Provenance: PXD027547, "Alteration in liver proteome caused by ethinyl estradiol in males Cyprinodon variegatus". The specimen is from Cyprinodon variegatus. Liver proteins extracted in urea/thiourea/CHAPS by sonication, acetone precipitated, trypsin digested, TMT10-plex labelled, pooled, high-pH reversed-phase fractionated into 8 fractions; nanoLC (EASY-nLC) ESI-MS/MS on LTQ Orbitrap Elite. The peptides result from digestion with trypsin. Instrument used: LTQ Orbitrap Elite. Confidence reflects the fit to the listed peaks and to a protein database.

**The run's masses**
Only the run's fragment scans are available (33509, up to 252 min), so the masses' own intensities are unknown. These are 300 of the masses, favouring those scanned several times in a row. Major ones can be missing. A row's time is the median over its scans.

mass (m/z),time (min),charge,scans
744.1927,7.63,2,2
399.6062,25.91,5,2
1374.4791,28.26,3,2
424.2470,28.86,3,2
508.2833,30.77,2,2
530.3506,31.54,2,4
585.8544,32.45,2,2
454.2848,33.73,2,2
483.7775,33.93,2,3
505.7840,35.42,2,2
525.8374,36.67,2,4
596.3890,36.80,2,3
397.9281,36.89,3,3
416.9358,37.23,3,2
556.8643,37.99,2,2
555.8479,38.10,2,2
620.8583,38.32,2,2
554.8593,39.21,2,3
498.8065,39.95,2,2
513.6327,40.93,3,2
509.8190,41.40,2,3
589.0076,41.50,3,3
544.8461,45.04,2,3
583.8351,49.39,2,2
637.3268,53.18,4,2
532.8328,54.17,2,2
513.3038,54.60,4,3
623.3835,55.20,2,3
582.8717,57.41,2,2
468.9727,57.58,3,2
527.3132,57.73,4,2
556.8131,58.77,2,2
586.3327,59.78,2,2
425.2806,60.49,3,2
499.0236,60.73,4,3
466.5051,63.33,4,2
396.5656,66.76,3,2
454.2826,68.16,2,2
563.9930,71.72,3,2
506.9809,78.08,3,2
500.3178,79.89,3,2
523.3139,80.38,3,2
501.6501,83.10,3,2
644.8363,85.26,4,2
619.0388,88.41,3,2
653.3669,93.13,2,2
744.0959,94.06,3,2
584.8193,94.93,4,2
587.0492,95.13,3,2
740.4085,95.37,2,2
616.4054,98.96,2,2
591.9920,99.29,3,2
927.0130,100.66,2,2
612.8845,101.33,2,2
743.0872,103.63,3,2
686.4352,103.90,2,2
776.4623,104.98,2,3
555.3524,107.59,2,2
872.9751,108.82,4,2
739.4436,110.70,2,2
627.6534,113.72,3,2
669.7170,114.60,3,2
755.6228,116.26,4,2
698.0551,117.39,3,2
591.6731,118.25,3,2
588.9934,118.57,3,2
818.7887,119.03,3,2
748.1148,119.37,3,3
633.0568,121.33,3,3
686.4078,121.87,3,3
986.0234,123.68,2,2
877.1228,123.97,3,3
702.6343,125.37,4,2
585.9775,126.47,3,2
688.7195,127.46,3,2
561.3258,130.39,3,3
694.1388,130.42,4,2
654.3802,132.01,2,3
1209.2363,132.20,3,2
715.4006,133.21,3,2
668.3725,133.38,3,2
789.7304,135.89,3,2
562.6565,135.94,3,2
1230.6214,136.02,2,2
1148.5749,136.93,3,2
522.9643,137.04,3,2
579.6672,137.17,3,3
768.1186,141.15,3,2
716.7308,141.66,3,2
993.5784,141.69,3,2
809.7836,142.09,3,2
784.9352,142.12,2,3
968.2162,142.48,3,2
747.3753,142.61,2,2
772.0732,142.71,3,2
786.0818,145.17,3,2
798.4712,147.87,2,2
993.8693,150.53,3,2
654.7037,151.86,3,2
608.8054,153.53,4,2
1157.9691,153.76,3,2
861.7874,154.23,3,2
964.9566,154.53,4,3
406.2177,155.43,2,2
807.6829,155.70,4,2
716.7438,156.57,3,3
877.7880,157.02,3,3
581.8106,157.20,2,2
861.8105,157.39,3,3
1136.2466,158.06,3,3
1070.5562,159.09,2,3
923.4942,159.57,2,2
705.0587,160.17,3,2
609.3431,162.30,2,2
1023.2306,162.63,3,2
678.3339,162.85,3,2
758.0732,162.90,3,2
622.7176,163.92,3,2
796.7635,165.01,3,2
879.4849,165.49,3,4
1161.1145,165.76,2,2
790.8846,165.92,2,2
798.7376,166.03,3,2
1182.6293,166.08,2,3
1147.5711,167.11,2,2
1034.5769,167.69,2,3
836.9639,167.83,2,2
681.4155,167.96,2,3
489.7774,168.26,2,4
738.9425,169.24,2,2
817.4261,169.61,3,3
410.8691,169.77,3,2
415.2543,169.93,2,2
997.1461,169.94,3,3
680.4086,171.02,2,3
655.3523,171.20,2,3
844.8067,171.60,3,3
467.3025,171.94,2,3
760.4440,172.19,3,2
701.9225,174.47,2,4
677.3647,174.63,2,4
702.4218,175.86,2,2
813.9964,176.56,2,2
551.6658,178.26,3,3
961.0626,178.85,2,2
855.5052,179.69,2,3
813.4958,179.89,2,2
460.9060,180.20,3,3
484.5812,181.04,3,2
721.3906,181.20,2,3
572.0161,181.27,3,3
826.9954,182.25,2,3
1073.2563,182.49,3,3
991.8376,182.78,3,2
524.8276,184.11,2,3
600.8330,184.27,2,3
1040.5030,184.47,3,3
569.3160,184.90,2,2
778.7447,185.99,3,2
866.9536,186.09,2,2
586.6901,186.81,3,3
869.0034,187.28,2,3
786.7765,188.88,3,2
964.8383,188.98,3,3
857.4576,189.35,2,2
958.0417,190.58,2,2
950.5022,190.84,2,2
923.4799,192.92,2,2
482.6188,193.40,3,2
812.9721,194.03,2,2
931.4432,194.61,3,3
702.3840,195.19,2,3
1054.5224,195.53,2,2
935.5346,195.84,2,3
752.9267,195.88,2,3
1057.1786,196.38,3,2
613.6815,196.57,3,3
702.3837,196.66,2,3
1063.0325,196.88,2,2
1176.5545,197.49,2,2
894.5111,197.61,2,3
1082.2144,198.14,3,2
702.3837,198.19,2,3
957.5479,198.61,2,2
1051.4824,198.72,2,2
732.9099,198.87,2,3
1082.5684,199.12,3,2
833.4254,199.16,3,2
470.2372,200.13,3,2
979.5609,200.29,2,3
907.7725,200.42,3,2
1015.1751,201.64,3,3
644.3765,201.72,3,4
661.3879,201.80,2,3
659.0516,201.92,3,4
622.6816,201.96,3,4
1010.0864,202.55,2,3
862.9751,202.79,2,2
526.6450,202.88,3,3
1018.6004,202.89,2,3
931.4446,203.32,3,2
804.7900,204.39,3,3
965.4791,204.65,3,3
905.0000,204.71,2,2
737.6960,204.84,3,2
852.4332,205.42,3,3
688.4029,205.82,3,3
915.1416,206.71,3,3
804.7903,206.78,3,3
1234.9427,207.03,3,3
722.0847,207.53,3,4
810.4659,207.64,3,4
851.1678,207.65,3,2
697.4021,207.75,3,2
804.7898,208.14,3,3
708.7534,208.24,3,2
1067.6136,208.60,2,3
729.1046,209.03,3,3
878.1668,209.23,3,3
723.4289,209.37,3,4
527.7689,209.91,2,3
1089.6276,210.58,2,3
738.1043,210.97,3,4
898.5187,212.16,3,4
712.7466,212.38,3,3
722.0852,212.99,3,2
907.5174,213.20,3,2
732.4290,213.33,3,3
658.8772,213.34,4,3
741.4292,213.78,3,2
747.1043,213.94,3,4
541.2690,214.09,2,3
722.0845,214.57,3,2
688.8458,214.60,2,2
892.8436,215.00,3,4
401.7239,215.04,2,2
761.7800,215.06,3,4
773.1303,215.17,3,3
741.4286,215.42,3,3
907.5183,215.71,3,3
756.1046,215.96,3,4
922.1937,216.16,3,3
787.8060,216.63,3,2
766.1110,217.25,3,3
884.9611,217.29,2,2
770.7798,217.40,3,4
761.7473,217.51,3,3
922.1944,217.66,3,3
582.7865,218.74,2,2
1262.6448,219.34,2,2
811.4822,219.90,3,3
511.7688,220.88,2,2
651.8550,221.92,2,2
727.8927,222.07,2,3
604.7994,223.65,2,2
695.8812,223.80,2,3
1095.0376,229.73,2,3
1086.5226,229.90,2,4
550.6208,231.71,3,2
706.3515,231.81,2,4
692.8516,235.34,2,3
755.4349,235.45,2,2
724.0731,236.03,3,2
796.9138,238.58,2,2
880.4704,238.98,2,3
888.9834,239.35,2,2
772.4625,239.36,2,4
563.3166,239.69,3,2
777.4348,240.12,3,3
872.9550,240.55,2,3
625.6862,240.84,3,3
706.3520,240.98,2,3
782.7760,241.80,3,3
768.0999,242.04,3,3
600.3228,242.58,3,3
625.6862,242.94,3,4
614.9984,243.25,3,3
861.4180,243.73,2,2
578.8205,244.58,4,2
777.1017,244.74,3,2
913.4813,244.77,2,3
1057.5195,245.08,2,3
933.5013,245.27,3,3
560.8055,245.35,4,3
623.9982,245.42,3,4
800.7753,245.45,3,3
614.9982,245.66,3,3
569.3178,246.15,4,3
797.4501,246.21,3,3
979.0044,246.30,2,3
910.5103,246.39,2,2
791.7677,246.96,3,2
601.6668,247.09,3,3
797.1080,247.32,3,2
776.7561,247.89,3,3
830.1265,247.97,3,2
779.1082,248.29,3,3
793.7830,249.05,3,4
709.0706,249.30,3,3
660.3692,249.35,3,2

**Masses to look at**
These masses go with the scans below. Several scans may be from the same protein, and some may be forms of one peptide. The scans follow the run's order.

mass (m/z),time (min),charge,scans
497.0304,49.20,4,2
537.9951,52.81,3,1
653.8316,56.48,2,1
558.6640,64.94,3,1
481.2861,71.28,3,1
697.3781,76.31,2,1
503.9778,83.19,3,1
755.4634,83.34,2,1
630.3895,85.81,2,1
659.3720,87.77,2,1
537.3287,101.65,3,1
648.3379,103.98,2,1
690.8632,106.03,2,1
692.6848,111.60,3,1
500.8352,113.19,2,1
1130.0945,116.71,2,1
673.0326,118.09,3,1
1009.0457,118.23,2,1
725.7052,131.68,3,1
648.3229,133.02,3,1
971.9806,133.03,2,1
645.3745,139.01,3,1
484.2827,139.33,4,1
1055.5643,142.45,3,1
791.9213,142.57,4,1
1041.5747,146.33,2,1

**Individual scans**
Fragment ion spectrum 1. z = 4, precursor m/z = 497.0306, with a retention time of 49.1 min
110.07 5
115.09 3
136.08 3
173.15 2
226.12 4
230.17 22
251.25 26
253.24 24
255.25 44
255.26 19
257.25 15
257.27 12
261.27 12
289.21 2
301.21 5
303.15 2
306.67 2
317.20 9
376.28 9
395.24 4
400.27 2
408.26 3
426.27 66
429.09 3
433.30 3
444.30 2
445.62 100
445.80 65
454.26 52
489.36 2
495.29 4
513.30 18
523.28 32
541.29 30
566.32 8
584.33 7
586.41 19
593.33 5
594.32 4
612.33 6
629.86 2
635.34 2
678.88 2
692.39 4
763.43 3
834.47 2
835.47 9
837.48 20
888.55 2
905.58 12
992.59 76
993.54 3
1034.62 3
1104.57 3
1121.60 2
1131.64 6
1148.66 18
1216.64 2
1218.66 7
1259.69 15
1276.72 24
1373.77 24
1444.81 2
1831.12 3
Top candidate: (tmt)-SHSAPQNEYRPIK(tmt)
Probability correct: 99%
Source protein: Pyruvate carboxylase (A0A3Q2FYH2)
Peak annotations:
426.27	a2
454.26	b2
523.28	b3-H2O
541.29	b3
1276.72	y8
1373.77	y9
230.17	cleaved tag
586.41	y3
1148.66	y7
513.30	a3
1259.69	y8-NH3
905.58	y5
317.20	b1
376.28	y1
566.32	y7-NH3++
584.33	a4
612.33	b4
1131.64	y7-NH3
110.07	imm(H)
226.12	int PQ
594.32	b4-H2O
136.08	imm(Y)
1034.62	y6
306.67	b4++
629.86	y8-H2O++
489.36	y2
289.21	a1
1444.81	y10
678.88	y9-NH3++
888.55	y5-NH3

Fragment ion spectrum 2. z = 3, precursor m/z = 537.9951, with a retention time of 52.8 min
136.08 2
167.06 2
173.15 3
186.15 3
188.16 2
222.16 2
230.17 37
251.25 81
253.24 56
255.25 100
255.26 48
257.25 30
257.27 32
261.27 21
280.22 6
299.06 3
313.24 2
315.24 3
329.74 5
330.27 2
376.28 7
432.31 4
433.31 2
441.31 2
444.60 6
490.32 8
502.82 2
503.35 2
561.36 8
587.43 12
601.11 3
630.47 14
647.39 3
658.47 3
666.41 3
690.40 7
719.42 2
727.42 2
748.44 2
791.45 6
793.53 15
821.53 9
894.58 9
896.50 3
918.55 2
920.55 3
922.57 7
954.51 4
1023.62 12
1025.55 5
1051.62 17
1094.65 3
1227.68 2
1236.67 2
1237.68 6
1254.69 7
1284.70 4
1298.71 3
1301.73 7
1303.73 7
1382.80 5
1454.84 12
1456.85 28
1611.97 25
Top candidate: (tmt)-K(tmt)AYTEANK(tmt)
Probability correct: 99%
Source protein: Pyruvate carboxylase (A0A3Q2FYH2)
Peak annotations:
230.17	cleaved tag
1611.97	precursor
1051.62	b5
793.53	a3
630.47	a2
1023.62	a5
587.43	b1
821.53	b3
894.58	a4
561.36	y3
490.32	y2
690.40	y4
376.28	y1
922.57	b4
791.45	y5
329.74	b2++
1025.55	y7
954.51	y6
658.47	b2
136.08	imm(Y)

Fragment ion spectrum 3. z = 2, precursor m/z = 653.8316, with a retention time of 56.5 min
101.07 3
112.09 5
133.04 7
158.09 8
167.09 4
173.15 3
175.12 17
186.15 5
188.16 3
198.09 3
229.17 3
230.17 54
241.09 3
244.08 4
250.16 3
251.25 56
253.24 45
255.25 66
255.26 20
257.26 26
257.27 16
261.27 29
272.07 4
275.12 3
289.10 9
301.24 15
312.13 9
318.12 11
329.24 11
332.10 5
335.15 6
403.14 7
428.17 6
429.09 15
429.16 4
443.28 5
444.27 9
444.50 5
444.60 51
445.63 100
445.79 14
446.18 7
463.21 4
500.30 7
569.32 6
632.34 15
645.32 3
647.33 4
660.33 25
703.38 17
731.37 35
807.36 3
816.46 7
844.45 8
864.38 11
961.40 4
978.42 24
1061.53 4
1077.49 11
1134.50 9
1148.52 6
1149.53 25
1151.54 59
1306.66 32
Top candidate: (tmt)-VNGC(cam)AIQC(cam)R
Probability correct: 99%
Source protein: Pyruvate carboxylase (A0A3Q2FYH2)
Peak annotations:
230.17	cleaved tag
731.37	b5
1306.66	precursor
660.33	b4
978.42	y8
703.38	a5
175.12	y1
301.24	a1
632.34	a4
329.24	b1
318.12	y2-NH3
864.38	y7
289.10	int GC(cam)A
158.09	y1-NH3
844.45	b6
446.18	y3-NH3
403.14	int NGC(cam)A
500.30	b3
133.04	imm(C(cam))
816.46	a6
335.15	y2
332.10	int NGC(cam)
443.28	b2
112.09	imm(R-NH3)
647.33	y5
961.40	y8-NH3
463.21	y3
807.36	y6
101.07	imm(Q)
645.32	precursor-NH3++

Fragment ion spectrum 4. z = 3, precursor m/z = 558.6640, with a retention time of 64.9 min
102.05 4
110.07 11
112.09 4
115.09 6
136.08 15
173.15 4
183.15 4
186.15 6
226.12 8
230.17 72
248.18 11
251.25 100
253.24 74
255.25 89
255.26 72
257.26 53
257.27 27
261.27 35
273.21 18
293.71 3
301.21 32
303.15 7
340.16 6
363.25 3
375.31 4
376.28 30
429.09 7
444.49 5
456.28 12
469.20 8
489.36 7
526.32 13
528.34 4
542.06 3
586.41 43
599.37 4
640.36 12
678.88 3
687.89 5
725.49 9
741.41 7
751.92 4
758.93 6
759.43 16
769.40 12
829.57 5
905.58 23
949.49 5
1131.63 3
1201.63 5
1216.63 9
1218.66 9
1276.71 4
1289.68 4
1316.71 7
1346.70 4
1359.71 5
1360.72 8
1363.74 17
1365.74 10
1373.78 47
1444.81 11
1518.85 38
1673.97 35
Relative to scan 1, this peptide measures about 311.12 Da lighter. Recurring here: that scan's y1, y2, y3, y5, y8 and y9. Moved by the same mass: scan 1's b4 to 301.21 (b1 here).
Top candidate: (tmt)-APQNEYRPIK(tmt)
Probability correct: 99%
Source protein: Pyruvate carboxylase (A0A3Q2FYH2)
Peak annotations:
230.17	cleaved tag
1373.78	y9
586.41	y3
1673.97	precursor
301.21	b1
376.28	y1
905.58	y5
273.21	a1
136.08	imm(Y)
526.32	b3
640.36	b4
769.40	b5
725.49	y4-NH3
469.20	int PQNE
489.36	y2
741.41	a5
340.16	int PQN
1276.71	y8
102.05	imm(E)
112.09	imm(R-NH3)
678.88	y9-NH3++
293.71	y3++
363.25	y4-NH3++
1131.63	y7-NH3

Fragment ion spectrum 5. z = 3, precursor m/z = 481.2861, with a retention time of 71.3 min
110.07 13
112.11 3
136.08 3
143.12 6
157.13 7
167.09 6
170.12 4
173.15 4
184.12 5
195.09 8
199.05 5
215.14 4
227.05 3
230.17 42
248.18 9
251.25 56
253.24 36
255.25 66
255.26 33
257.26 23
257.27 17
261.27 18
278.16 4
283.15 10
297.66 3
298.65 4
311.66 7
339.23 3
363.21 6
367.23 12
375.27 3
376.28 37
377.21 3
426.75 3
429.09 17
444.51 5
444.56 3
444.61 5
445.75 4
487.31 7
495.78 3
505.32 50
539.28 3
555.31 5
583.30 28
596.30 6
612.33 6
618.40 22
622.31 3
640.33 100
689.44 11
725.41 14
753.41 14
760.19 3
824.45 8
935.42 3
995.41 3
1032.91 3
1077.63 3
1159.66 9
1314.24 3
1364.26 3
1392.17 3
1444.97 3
Top candidate: (tmt)-HDTGIALEK(tmt)
Probability correct: 99%
Source protein: Pyruvate carboxylase (A0A3Q2FYH2)
Peak annotations:
640.33	b4
505.32	y2
230.17	cleaved tag
376.28	y1
583.30	b3
618.40	y3
753.41	b5
725.41	a5
110.07	imm(H)
367.23	b1
689.44	y4
283.15	b3-H2O++
824.45	b6
487.31	y2-H2O
311.66	b4-H2O++
612.33	a4
184.12	b1++
555.31	a3
339.23	a1
622.31	b4-H2O
377.21	b5++

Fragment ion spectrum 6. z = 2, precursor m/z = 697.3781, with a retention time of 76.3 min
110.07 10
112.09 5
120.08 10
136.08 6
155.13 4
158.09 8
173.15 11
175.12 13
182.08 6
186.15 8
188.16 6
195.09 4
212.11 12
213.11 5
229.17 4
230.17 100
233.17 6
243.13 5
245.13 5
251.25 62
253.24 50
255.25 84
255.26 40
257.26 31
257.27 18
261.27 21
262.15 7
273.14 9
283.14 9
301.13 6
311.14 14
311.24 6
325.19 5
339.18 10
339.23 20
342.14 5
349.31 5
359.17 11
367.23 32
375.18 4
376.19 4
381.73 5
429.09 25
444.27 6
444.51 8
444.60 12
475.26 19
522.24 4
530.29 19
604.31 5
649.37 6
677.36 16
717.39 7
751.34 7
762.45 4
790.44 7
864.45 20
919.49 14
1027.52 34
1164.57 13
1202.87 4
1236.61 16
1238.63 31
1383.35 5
Top candidate: (tmt)-HYFIEVNSR
Probability correct: 99%
Source protein: Pyruvate carboxylase (A0A3Q2FYH2)
Peak annotations:
230.17	cleaved tag
1027.52	y8
367.23	b1
339.23	a1
864.45	y7
530.29	b2
475.26	y4
677.36	b3
919.49	b5
175.12	y1
359.17	y3-NH3
110.07	imm(H)
120.08	imm(F)
158.09	y1-NH3
790.44	b4
717.39	y6
262.15	y2
136.08	imm(Y)
649.37	a3
604.31	y5
112.09	imm(R-NH3)
245.13	y2-NH3
762.45	a4
376.19	y3

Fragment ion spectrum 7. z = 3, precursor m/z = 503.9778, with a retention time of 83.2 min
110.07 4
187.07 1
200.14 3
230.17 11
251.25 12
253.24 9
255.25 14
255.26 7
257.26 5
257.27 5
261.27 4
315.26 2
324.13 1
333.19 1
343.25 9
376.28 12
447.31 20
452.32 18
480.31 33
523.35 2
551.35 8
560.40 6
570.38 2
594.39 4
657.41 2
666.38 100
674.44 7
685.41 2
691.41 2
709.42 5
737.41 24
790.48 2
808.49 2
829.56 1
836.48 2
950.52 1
Top candidate: (tmt)-LHADAVNLAK(tmt)
Probability correct: 99%
Source protein: Pyruvate carboxylase (A0A3Q2FYH2)
Peak annotations:
666.38	b4
480.31	b2
737.41	b5
447.31	y2
452.32	a2
376.28	y1
230.17	cleaved tag
343.25	b1
551.35	b3
674.44	y4
560.40	y3
709.42	a5
110.07	imm(H)
315.26	a1
808.49	a6
657.41	y4-NH3
523.35	a3
836.48	b6
324.13	int HAD
950.52	b7
187.07	int AD

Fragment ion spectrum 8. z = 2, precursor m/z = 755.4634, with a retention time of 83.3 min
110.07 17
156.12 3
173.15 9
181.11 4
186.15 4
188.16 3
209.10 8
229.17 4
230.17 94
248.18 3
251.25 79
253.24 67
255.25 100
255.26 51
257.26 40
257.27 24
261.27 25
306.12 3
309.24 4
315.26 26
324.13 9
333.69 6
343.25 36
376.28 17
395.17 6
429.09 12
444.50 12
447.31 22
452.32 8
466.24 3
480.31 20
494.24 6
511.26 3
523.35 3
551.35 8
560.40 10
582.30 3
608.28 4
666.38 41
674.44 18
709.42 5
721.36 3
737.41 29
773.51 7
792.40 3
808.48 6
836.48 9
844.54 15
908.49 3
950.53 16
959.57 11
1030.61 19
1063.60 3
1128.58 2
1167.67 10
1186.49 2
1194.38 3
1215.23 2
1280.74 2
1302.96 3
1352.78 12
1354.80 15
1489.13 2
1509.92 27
The same neutral mass as scan 7, at another charge and at about the same time. Shared peaks include scan 7's b4, b5, b6, b7, y1, y2, y3 and y4.
Top candidate: (tmt)-LHADAVNLAK(tmt)
Probability correct: 99%
Source protein: Pyruvate carboxylase (A0A3Q2FYH2)
Peak annotations:
230.17	cleaved tag
666.38	b4
343.25	b1
737.41	b5
1509.92	precursor
315.26	a1
447.31	y2
480.31	b2
1030.61	y8
674.44	y4
376.28	y1
110.07	imm(H)
950.53	b7
844.54	y6
959.57	y7
1167.67	y9
560.40	y3
836.48	b6
324.13	int HAD
452.32	a2
551.35	b3
773.51	y5
395.17	int HADA
808.48	a6
709.42	a5
1063.60	b8
523.35	a3

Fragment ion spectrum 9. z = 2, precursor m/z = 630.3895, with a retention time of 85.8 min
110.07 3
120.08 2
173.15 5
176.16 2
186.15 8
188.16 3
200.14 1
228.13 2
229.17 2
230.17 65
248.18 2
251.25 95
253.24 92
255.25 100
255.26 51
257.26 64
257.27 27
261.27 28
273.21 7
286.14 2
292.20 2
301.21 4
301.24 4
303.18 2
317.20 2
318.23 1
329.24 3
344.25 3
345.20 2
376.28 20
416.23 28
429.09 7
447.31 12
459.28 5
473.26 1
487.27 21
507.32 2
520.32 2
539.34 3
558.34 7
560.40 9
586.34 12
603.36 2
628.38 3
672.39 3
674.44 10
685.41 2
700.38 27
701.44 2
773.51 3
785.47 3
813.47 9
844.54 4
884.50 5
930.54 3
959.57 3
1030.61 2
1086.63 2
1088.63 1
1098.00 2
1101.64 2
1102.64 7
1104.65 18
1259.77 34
Compared with scan 7, the neutral mass is about 250.15 Da lighter. The peaks in common include scan 7's y1, y2, y3 and y4. Shifted by that mass: that scan's b3 to 301.21 (b1 here), b4 to 416.23 (b2 here), b5 to 487.27 (b3 here), b6 to 586.34 (b4 here), b7 to 700.38 (b5 here).
Top candidate: (tmt)-ADAVNLAK(tmt)
Probability correct: 99%
Source protein: Pyruvate carboxylase (A0A3Q2FYH2)
Peak annotations:
230.17	cleaved tag
1259.77	precursor
416.23	b2
700.38	b5
487.27	b3
376.28	y1
447.31	y2
586.34	b4
674.44	y4
813.47	b6
560.40	y3
273.21	a1
558.34	a4
459.28	a3
884.50	b7
301.21	b1
844.54	y6
785.47	a6
773.51	y5
672.39	a5
959.57	y7
286.14	int DAV

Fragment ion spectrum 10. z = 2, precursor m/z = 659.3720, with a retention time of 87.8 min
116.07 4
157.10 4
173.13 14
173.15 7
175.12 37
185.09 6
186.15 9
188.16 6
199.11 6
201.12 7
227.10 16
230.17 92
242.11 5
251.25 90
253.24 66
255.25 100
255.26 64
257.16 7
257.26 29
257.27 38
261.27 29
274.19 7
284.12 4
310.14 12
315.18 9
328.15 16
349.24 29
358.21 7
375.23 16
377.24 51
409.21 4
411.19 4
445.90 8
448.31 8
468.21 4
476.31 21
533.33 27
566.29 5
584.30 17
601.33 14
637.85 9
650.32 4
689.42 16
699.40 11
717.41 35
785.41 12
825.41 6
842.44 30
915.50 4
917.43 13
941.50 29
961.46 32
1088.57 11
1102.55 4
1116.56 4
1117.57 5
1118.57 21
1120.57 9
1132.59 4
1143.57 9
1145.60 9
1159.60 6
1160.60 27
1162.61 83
Top candidate: (tmt)-FVGPSPETVR
Probability correct: 99%
Source protein: Pyruvate carboxylase (A0A3Q2FYH2)
Peak annotations:
230.17	cleaved tag
377.24	b1
175.12	y1
717.41	b5
842.44	y8
349.24	a1
941.50	y9
533.33	b3
476.31	b2
584.30	y5-NH3
375.23	y3
689.42	a5
328.15	int PET
601.33	y5
310.14	int PET-H2O
785.41	y7
699.40	b5-H2O
448.31	a2
358.21	y3-NH3
257.16	y2-NH3
274.19	y2
825.41	y8-NH3
242.11	int GPS
411.19	int PSPE

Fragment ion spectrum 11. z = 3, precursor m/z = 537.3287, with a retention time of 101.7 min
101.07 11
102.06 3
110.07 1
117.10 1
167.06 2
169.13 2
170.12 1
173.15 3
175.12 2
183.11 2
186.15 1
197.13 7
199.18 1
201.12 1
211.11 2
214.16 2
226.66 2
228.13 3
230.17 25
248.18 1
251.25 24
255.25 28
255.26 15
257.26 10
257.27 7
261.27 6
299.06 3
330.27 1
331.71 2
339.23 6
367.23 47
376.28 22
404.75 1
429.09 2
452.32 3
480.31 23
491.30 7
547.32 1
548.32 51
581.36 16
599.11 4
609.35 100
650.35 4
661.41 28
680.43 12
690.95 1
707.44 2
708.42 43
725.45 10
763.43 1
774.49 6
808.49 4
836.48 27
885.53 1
Top candidate: (tmt)-HIEVQILGDK(tmt)
Probability correct: 99%
Source protein: Pyruvate carboxylase (A0A3Q2FYH2)
Peak annotations:
609.35	b3
548.32	y3
367.23	b1
708.42	b4
661.41	y4
836.48	b5
230.17	cleaved tag
480.31	b2
376.28	y1
581.36	a3
680.43	a4
101.07	imm(Q)
491.30	y2
339.23	a1
774.49	y5
808.49	a5
102.06	imm(E)
228.13	int VQ
452.32	a2
885.53	y6-NH3
110.07	imm(H)

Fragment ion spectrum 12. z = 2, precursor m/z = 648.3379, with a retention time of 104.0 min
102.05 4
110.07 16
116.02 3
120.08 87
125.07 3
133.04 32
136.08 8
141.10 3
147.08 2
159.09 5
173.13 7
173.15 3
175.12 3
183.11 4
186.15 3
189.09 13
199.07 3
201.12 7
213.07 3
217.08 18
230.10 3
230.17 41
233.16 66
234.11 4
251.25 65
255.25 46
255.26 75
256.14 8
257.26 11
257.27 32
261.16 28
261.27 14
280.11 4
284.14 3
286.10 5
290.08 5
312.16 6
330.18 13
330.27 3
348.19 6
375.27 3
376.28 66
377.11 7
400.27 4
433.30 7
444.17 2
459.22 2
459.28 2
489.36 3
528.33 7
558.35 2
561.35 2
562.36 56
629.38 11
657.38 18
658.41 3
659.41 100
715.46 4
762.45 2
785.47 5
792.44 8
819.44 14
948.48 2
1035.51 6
Top candidate: FLSEC(cam)PWK(tmt)
Probability correct: 99%
Source protein: Pyruvate carboxylase (A0A3Q2FYH2)
Peak annotations:
659.41	y3
120.08	imm(F)
233.16	a2
376.28	y1
562.36	y2
230.17	cleaved tag
133.04	imm(C(cam))
261.16	b2
217.08	int SE
819.44	y4
330.18	b3-H2O
189.09	int SE-CO
256.14	int PW-CO
377.11	int SEC(cam)
173.13	int LS-CO
201.12	int LS
1035.51	y6
348.19	b3
159.09	imm(W)
290.08	int EC(cam)
102.05	imm(E)
183.11	int LS-H2O
284.14	int PW
199.07	int SE-H2O
459.22	b4-H2O
948.48	y5
444.17	int C(cam)PW

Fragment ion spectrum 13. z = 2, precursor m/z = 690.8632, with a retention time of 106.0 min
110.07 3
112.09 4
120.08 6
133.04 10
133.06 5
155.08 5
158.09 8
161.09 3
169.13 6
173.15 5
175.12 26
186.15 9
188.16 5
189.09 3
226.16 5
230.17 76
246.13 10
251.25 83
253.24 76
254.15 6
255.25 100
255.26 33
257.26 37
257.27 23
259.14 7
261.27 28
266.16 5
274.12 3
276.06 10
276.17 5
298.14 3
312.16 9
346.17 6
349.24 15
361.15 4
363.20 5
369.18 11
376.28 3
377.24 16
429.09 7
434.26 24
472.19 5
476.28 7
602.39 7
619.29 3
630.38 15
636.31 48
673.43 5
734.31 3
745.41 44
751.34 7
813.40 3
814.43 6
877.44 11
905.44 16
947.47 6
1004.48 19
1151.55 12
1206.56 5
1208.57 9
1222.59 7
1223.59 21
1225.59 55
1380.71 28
Top candidate: (tmt)-FGPVDC(cam)LSTR
Probability correct: 99%
Source protein: Pyruvate carboxylase (A0A3Q2FYH2)
Peak annotations:
230.17	cleaved tag
636.31	y5
745.41	b5
1380.71	precursor
175.12	y1
434.26	b2
1004.48	y9
377.24	b1
905.44	b6
349.24	a1
630.38	b4
877.44	a6
369.18	int GPVD
133.04	imm(C(cam))
312.16	int PVD
158.09	y1-NH3
602.39	a4
259.14	y2-NH3
751.34	y6
476.28	y4
120.08	imm(F)
346.17	y3-NH3
947.47	y8
254.15	int GPV
472.19	int PVDC(cam)
276.17	y2
363.20	y3
112.09	imm(R-NH3)
361.15	int C(cam)LS
734.31	y6-NH3
619.29	y5-NH3

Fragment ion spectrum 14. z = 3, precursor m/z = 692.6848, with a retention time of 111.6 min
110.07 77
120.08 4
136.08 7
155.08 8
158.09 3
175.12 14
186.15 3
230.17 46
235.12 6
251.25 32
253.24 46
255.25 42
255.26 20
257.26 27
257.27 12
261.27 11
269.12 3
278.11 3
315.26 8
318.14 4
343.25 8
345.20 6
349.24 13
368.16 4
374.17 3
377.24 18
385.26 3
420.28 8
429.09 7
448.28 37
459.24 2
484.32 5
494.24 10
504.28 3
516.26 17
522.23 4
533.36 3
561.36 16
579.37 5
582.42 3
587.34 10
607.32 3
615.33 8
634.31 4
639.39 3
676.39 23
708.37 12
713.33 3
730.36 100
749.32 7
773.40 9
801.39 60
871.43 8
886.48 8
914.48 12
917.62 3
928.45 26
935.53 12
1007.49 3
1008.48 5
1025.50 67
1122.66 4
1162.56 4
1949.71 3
Top candidate: (tmt)-DNGVDAIHPGYGFLSER
Probability correct: 99%
Source protein: Pyruvate carboxylase (A0A3Q2FYH2)
Peak annotations:
730.36	b5
110.07	imm(H)
1025.50	y9
801.39	b6
230.17	cleaved tag
928.45	y8
516.26	b3
175.12	y1
708.37	y6
914.48	b7
587.34	a4
773.40	a6
886.48	a7
615.33	b4
155.08	int PG
871.43	y7
136.08	imm(Y)
345.20	b1
235.12	int HP
1008.48	y9-NH3
318.14	int PGY
368.16	int YGF
522.23	int PGYGF
120.08	imm(F)
1162.56	y10
278.11	int GYG
713.33	b5-NH3
158.09	y1-NH3
504.28	y4
1007.49	y9-H2O
374.17	y3-NH3
459.24	b2

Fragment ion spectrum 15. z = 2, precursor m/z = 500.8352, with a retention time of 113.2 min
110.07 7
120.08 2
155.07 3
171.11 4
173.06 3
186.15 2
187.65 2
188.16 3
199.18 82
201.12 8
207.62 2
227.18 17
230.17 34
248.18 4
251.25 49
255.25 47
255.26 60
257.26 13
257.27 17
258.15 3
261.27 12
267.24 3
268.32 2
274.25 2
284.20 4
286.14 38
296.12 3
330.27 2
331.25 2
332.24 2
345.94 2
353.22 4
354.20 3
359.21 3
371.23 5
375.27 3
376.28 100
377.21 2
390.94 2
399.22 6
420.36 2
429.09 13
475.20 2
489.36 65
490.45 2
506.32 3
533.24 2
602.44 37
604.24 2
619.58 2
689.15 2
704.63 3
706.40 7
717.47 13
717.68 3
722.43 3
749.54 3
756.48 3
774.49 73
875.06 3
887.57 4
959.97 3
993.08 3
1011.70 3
Top candidate: LLGDLIK(tmt)
Probability correct: 99%
Source protein: Pyruvate carboxylase (A0A3Q2FYH2)
Peak annotations:
376.28	y1
199.18	a2
774.49	y5
489.36	y2
286.14	int LGD
602.44	y3
230.17	cleaved tag
227.18	b2
717.47	y4
399.22	b4
371.23	a4
171.11	int LG
887.57	y6
284.20	b3
756.48	y5-H2O
173.06	int GD

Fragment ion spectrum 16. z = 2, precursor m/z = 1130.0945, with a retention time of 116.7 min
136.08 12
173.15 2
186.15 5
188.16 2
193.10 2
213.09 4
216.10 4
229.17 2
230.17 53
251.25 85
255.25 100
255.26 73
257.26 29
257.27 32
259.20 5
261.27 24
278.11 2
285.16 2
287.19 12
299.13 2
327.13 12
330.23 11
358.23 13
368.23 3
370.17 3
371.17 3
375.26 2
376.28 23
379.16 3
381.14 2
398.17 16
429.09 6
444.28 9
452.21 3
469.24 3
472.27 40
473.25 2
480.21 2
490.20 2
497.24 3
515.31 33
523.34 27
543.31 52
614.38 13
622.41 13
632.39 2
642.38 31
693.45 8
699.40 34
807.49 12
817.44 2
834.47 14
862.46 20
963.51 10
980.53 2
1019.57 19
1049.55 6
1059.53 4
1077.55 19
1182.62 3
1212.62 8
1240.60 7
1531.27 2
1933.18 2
Top candidate: (tmt)-GANAVGYTNYPDNAVFK(tmt)
Probability correct: 99%
Source protein: Pyruvate carboxylase (A0A3Q2FYH2)
Peak annotations:
230.17	cleaved tag
543.31	b4
472.27	b3
699.40	b6
515.31	a4
642.38	b5
523.34	y2
376.28	y1
862.46	b7
1077.55	b9
1019.57	y7
398.17	int PDNA
834.47	a7
622.41	y3
614.38	a5
358.23	b2
287.19	b1
327.13	int PDN
807.49	y5
136.08	imm(Y)
330.23	a2
963.51	b8
444.28	a3
1212.62	a10
693.45	y4
1240.60	b10
1049.55	a9
259.20	a1
216.10	int TN
213.09	int PD
497.24	int PDNAV
379.16	int YTN
285.16	int NAV
490.20	int NYPD
278.11	int NY

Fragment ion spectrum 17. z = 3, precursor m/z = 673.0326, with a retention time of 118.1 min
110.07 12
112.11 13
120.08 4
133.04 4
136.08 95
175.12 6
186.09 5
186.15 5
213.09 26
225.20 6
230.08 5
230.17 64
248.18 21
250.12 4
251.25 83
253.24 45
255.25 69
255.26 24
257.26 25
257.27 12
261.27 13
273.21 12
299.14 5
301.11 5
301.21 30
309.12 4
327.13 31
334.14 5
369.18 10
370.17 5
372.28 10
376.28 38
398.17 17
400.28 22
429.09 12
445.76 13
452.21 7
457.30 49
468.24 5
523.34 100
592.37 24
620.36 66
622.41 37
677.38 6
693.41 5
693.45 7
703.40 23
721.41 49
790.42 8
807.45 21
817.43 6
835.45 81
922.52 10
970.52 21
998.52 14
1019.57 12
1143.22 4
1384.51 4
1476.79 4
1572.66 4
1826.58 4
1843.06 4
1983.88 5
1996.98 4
Relative to scan 16, this peptide measures about 242.10 Da lighter. Recurring here: that scan's y1, y2, y3, y4 and y7. Moved by the same mass: scan 16's b4 to 301.21 (b1 here), b5 to 400.28 (b2 here), b6 to 457.30 (b3 here), b7 to 620.36 (b4 here), b8 to 721.41 (b5 here).
Top candidate: (tmt)-AVGYTNYPDNAVFK(tmt)
Probability correct: 99%
Source protein: Pyruvate carboxylase (A0A3Q2FYH2)
Peak annotations:
523.34	y2
136.08	imm(Y)
835.45	b6
620.36	b4
230.17	cleaved tag
721.41	b5
457.30	b3
376.28	y1
622.41	y3
327.13	int PDN
301.21	b1
213.09	int PD
592.37	a4
703.40	b5-H2O
400.28	b2
970.52	a7
807.45	a6
398.17	int PDNA
998.52	b7
273.21	a1
1019.57	y7
922.52	y6
372.28	a2
693.45	y4
230.08	int DN
186.09	int NA
301.11	int DNA
120.08	imm(F)

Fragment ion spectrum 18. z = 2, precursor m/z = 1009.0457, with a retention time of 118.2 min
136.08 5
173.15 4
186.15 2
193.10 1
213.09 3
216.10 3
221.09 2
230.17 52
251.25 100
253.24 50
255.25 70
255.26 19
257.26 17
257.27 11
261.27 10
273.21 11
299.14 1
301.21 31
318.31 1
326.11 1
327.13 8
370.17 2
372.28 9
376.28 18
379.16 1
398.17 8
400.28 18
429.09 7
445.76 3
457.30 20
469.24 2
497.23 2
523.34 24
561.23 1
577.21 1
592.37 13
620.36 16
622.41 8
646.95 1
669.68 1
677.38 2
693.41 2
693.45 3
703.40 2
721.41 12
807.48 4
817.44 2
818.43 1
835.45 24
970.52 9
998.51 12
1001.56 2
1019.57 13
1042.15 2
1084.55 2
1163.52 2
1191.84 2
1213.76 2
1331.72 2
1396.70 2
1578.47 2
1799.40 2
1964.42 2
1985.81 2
The same neutral mass as scan 17, at another charge and at about the same time. The peaks in common include scan 17's b5, b6, b7, y1, y2, y3, y4 and y7.
Top candidate: (tmt)-AVGYTNYPDNAVFK(tmt)
Probability correct: 99%
Source protein: Pyruvate carboxylase (A0A3Q2FYH2)
Peak annotations:
230.17	cleaved tag
301.21	b1
835.45	b6
523.34	y2
457.30	b3
376.28	y1
400.28	b2
620.36	b4
1019.57	y7
592.37	a4
721.41	b5
998.51	b7
273.21	a1
970.52	a7
372.28	a2
622.41	y3
327.13	int PDN
398.17	int PDNA
136.08	imm(Y)
693.45	y4
817.44	b6-H2O
703.40	b5-H2O
1001.56	y7-H2O
497.23	int PDNAV
379.16	int YTN
818.43	b6-NH3

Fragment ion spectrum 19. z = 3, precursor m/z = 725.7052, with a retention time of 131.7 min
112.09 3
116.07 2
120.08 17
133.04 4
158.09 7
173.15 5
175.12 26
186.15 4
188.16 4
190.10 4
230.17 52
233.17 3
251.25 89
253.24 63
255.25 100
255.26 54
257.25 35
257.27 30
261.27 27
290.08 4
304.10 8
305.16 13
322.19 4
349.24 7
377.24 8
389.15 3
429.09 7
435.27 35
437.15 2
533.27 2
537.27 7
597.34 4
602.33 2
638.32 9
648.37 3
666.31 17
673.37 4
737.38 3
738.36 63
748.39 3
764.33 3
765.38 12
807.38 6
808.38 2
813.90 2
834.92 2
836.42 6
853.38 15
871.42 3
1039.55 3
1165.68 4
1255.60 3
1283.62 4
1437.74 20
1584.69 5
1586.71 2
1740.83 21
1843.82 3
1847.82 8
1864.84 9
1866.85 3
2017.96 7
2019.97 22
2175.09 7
Top candidate: (tmt)-FC(cam)EVAK(tmt)EN(deam)GMDIFR
Probability correct: 99%
Source protein: Pyruvate carboxylase (A0A3Q2FYH2)
Peak annotations:
738.36	y6
230.17	cleaved tag
435.27	y3
175.12	y1
1740.83	b11
1437.74	b8
666.31	b3
120.08	imm(F)
853.38	y7
305.16	y2-NH3
765.38	b4
638.32	a3
377.24	b1
304.10	int N(deam)GM
2175.09	precursor
537.27	b2
349.24	a1
158.09	y1-NH3
836.42	b5
322.19	y2
133.04	imm(C(cam))
673.37	int AK(tmt)EN(deam)
597.34	b6++
737.38	a4
389.15	int C(cam)EV
112.09	imm(R-NH3)
533.27	y4-NH3
602.33	int K(tmt)EN(deam)

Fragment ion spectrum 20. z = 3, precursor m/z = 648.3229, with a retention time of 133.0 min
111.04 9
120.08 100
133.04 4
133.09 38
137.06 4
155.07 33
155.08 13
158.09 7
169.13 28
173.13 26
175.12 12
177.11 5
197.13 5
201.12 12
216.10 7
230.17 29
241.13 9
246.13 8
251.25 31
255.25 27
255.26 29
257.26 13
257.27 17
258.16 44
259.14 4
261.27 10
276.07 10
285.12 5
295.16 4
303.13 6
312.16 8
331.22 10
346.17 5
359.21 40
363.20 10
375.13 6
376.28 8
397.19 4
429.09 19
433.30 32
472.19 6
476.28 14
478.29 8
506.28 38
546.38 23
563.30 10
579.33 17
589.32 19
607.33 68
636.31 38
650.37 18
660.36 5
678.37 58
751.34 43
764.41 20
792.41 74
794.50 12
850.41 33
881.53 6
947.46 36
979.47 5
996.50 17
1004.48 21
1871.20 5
Relative to scan 13, this peptide measures about 562.24 Da heavier. Shared peaks include scan 13's y1, y3, y4, y5, y6, y8 and y9. Shifted by that mass: scan 13's b2 to 996.50 (b7 here).
Top candidate: (tmt)-EFTANFGPVDC(cam)LSTR
Probability correct: 99%
Source protein: Pyruvate carboxylase (A0A3Q2FYH2)
Peak annotations:
120.08	imm(F)
792.41	b5
607.33	b3
678.37	b4
258.16	y2-H2O
751.34	y6
359.21	b1
636.31	y5
506.28	b2
947.46	y8
850.41	y7
230.17	cleaved tag
169.13	int PV-CO
173.13	int LS-CO
1004.48	y9
764.41	a5
589.32	b3-H2O
650.37	a4
996.50	b7
579.33	a3
476.28	y4
155.08	int GP
175.12	y1
201.12	int LS
363.20	y3
331.22	a1
276.07	int DC(cam)
478.29	a2
312.16	int PVD
158.09	y1-NH3
472.19	int PVDC(cam)
375.13	int VDC(cam)
197.13	int PV
660.36	b4-H2O
346.17	y3-NH3
979.47	b7-NH3
133.04	imm(C(cam))
259.14	y2-NH3

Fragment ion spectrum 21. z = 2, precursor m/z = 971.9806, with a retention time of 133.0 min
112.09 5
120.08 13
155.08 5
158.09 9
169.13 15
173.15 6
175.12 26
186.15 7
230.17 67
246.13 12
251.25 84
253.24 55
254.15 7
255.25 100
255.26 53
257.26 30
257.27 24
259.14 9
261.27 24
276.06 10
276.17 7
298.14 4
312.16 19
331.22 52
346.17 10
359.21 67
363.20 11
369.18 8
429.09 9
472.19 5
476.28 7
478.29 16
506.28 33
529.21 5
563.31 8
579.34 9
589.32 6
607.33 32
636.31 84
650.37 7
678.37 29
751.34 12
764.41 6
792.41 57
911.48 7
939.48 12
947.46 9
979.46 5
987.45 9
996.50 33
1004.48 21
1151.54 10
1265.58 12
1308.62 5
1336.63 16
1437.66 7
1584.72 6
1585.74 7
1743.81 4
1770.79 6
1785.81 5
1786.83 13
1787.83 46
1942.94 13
Same neutral mass as scan 20, at another charge and at about the same time. The peaks in common include that scan's b7, y1, y3, y4, y5, y6, y8 and y9.
Top candidate: (tmt)-EFTANFGPVDC(cam)LSTR
Probability correct: 99%
Source protein: Pyruvate carboxylase (A0A3Q2FYH2)
Peak annotations:
636.31	y5
230.17	cleaved tag
359.21	b1
792.41	b5
331.22	a1
506.28	b2
996.50	b7
607.33	b3
678.37	b4
175.12	y1
1004.48	y9
312.16	int PVD
478.29	a2
1336.63	y12
120.08	imm(F)
1942.94	precursor
939.48	b6
1265.58	y11
751.34	y6
363.20	y3
276.06	int DC(cam)
1151.54	y10
346.17	y3-NH3
158.09	y1-NH3
259.14	y2-NH3
579.34	a3
947.46	y8
987.45	y9-NH3
369.18	int GPVD
276.17	y2
254.15	int GPV
476.28	y4
650.37	a4
911.48	a6
764.41	a5
589.32	b3-H2O
155.08	int GP
472.19	int PVDC(cam)
979.46	b7-NH3
112.09	imm(R-NH3)

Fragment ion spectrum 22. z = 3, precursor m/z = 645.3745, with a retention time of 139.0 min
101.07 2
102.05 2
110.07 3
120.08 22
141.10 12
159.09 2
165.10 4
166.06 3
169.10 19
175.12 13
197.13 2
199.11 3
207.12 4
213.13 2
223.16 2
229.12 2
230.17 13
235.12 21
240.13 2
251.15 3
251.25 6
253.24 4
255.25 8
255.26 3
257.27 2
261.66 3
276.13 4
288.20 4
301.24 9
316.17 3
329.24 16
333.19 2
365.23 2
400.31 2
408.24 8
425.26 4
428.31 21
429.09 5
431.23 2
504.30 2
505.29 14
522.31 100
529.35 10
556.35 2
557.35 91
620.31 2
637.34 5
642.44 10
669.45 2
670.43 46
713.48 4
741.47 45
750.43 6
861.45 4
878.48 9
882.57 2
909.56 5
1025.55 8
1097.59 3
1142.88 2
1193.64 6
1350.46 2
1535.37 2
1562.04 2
Top candidate: (tmt)-VVEIAPAFQLDPHLR
Probability correct: 99%
Source protein: Pyruvate carboxylase (A0A3Q2FYH2)
Peak annotations:
522.31	y4
557.35	b3
670.43	b4
741.47	b5
120.08	imm(F)
428.31	b2
235.12	int PH
169.10	int AP
329.24	b1
505.29	y4-NH3
230.17	cleaved tag
175.12	y1
141.10	int AP-CO
529.35	a3
642.44	a4
301.24	a1
878.48	y7
408.24	y3-NH3
1025.55	y8
750.43	y6
1193.64	y10
909.56	b7
637.34	y5
425.26	y3
207.12	int PH-CO
713.48	a5
861.45	y7-NH3
288.20	y2
276.13	int FQ
251.15	int HL
110.07	imm(H)
316.17	int PAF
261.66	y4++
400.31	a2
229.12	int VE
101.07	imm(Q)
431.23	y7-NH3++
223.16	int HL-CO
213.13	y3++
620.31	y5-NH3
102.05	imm(E)
504.30	y4-H2O
240.13	int APA

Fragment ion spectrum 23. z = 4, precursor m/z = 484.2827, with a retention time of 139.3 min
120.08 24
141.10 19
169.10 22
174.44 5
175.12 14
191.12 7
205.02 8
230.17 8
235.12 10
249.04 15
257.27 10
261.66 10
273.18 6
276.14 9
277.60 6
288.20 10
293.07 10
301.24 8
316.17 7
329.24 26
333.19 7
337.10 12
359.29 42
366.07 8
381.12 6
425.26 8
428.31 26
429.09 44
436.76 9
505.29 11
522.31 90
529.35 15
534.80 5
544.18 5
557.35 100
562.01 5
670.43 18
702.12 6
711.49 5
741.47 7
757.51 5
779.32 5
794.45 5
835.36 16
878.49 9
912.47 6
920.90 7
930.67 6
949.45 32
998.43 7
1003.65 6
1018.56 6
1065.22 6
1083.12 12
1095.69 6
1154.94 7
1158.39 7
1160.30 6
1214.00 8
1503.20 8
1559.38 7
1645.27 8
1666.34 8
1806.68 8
Same neutral mass as scan 22, at another charge and at about the same time. The peaks in common include that scan's b4, b5, y1, y2, y3, y4, y4++ and y7.
Top candidate: (tmt)-VVEIAPAFQLDPHLR
Probability correct: 99%
Source protein: Pyruvate carboxylase (A0A3Q2FYH2)
Peak annotations:
557.35	b3
522.31	y4
329.24	b1
428.31	b2
120.08	imm(F)
169.10	int AP
141.10	int AP-CO
670.43	b4
529.35	a3
175.12	y1
505.29	y4-NH3
235.12	int PH
261.66	y4++
288.20	y2
878.49	y7
276.14	int FQ
230.17	cleaved tag
425.26	y3
301.24	a1
316.17	int PAF
741.47	b5

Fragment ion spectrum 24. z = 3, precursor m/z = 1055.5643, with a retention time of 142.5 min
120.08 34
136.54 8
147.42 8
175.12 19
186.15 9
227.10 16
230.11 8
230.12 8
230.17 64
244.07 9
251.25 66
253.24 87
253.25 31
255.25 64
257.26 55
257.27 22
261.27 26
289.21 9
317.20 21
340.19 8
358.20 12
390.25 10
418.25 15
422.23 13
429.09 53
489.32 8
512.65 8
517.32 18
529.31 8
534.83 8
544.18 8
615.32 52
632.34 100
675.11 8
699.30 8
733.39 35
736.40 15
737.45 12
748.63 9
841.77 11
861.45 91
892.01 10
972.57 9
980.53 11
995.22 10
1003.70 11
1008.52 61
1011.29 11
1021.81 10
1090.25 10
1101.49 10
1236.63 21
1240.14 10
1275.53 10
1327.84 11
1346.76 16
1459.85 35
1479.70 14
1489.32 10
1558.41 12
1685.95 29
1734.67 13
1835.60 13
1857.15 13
Top candidate: (tmt)-STVDTQFIDENPELFNLK(tmt)PTQNR
Probability correct: 99%
Source protein: Pyruvate carboxylase (A0A3Q2FYH2)
Peak annotations:
632.34	b4
861.45	b6
230.17	cleaved tag
1008.52	b7
615.32	y5
733.39	b5
1459.85	y10
120.08	imm(F)
1685.95	y12
317.20	b1
1236.63	b9
175.12	y1
517.32	b3
1346.76	y9
227.10	int PE
418.25	b2
1479.70	b11
980.53	a7
390.25	a2
289.21	a1
972.57	y6
340.19	int PEL
230.11	int TQ
534.83	y7-NH3++
489.32	a3

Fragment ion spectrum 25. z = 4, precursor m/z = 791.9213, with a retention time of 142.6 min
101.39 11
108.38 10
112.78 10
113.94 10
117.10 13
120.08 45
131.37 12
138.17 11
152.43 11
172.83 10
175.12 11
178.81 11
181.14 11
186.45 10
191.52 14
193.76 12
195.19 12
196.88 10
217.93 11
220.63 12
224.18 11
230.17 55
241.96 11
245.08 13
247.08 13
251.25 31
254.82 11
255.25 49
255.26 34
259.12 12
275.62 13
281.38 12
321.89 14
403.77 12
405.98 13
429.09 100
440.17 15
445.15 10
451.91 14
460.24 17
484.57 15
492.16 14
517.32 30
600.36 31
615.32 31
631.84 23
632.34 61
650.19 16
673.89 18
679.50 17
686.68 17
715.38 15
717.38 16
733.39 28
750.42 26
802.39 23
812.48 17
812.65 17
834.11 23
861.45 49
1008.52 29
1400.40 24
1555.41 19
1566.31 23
The same neutral mass as scan 24, in a different charge state and at about the same time. Shared peaks include that scan's b3, b4, b5, b6, b7, y1 and y5.
Top candidate: (tmt)-STVDTQFIDENPELFNLK(tmt)PTQNR
Probability correct: 90%
Source protein: Pyruvate carboxylase (A0A3Q2FYH2)
Peak annotations:
632.34	b4
230.17	cleaved tag
861.45	b6
120.08	imm(F)
615.32	y5
600.36	y8++
517.32	b3
1008.52	b7
733.39	b5
673.89	y9++
715.38	b5-H2O
175.12	y1

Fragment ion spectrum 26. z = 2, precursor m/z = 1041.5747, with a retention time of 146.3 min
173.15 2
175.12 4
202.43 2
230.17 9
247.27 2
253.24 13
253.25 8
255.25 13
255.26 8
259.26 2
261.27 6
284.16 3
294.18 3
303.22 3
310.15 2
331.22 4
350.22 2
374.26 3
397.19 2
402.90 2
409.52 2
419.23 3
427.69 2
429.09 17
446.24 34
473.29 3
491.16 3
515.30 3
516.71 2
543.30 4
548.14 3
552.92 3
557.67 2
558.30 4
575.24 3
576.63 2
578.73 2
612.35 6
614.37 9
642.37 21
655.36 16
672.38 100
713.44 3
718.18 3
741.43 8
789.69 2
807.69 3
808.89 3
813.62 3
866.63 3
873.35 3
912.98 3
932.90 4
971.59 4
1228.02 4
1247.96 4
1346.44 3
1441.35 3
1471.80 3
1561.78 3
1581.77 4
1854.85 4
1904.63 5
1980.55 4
Top candidate: (tmt)-TDPVVPSVTLGDPPVGFR
Probability correct: 75%
Source protein: Pyruvate carboxylase (A0A3Q2FYH2), if the peptide is right
Peak annotations:
672.38	y6
446.24	b2
642.37	b4
655.36	y6-NH3
614.37	a4
230.17	cleaved tag
741.43	b5
175.12	y1
331.22	b1
543.30	b3
558.30	y5-NH3
303.22	a1
294.18	int PPV
284.16	int VPS
713.44	a5

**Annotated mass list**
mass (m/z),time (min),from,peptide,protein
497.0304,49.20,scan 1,(tmt)-SHSAPQNEYRPIK(tmt),Pyruvate carboxylase (A0A3Q2FYH2)
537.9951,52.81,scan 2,(tmt)-K(tmt)AYTEANK(tmt),Pyruvate carboxylase (A0A3Q2FYH2)
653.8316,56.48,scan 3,(tmt)-VNGC(cam)AIQC(cam)R,Pyruvate carboxylase (A0A3Q2FYH2)
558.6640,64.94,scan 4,(tmt)-APQNEYRPIK(tmt),Pyruvate carboxylase (A0A3Q2FYH2)
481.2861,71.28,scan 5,(tmt)-HDTGIALEK(tmt),Pyruvate carboxylase (A0A3Q2FYH2)
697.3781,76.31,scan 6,(tmt)-HYFIEVNSR,Pyruvate carboxylase (A0A3Q2FYH2)
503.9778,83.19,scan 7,(tmt)-LHADAVNLAK(tmt),Pyruvate carboxylase (A0A3Q2FYH2)
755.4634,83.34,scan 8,(tmt)-LHADAVNLAK(tmt),Pyruvate carboxylase (A0A3Q2FYH2)
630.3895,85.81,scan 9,(tmt)-ADAVNLAK(tmt),Pyruvate carboxylase (A0A3Q2FYH2)
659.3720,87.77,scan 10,(tmt)-FVGPSPETVR,Pyruvate carboxylase (A0A3Q2FYH2)
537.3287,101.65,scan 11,(tmt)-HIEVQILGDK(tmt),Pyruvate carboxylase (A0A3Q2FYH2)
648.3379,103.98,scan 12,FLSEC(cam)PWK(tmt),Pyruvate carboxylase (A0A3Q2FYH2)
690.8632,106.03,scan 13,(tmt)-FGPVDC(cam)LSTR,Pyruvate carboxylase (A0A3Q2FYH2)
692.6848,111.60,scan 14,(tmt)-DNGVDAIHPGYGFLSER,Pyruvate carboxylase (A0A3Q2FYH2)
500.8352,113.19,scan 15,LLGDLIK(tmt),Pyruvate carboxylase (A0A3Q2FYH2)
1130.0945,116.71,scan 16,(tmt)-GANAVGYTNYPDNAVFK(tmt),Pyruvate carboxylase (A0A3Q2FYH2)
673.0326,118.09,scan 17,(tmt)-AVGYTNYPDNAVFK(tmt),Pyruvate carboxylase (A0A3Q2FYH2)
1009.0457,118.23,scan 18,(tmt)-AVGYTNYPDNAVFK(tmt),Pyruvate carboxylase (A0A3Q2FYH2)
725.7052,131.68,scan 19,(tmt)-FC(cam)EVAK(tmt)EN(deam)GMDIFR,Pyruvate carboxylase (A0A3Q2FYH2)
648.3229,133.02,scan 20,(tmt)-EFTANFGPVDC(cam)LSTR,Pyruvate carboxylase (A0A3Q2FYH2)
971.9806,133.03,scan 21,(tmt)-EFTANFGPVDC(cam)LSTR,Pyruvate carboxylase (A0A3Q2FYH2)
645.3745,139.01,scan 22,(tmt)-VVEIAPAFQLDPHLR,Pyruvate carboxylase (A0A3Q2FYH2)
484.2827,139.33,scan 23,(tmt)-VVEIAPAFQLDPHLR,Pyruvate carboxylase (A0A3Q2FYH2)
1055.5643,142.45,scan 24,(tmt)-STVDTQFIDENPELFNLK(tmt)PTQNR,Pyruvate carboxylase (A0A3Q2FYH2)
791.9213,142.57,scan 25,(tmt)-STVDTQFIDENPELFNLK(tmt)PTQNR,Pyruvate carboxylase (A0A3Q2FYH2)
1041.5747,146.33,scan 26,(tmt)-TDPVVPSVTLGDPPVGFR (uncertain),"Pyruvate carboxylase (A0A3Q2FYH2), if the peptide is right"

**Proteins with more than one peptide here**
- Scans 1, 2, 3, 4, 5, 6, 7, 8, 9, 10, 11, 12, 13, 14, 15, 16, 17, 18, 19, 20, 21, 22, 23, 24 and 25: 20 peptides of Pyruvate carboxylase (A0A3Q2FYH2). These scans cover residues 27-39, 109-125, 139-148, 245-254, 275-289, 292-301, 321-329, 370-378, 475-497, 619-626, 646-676, 823-831, 893-907 and 1023-1037 of its 1180 residues. Scan 26 may belong here too.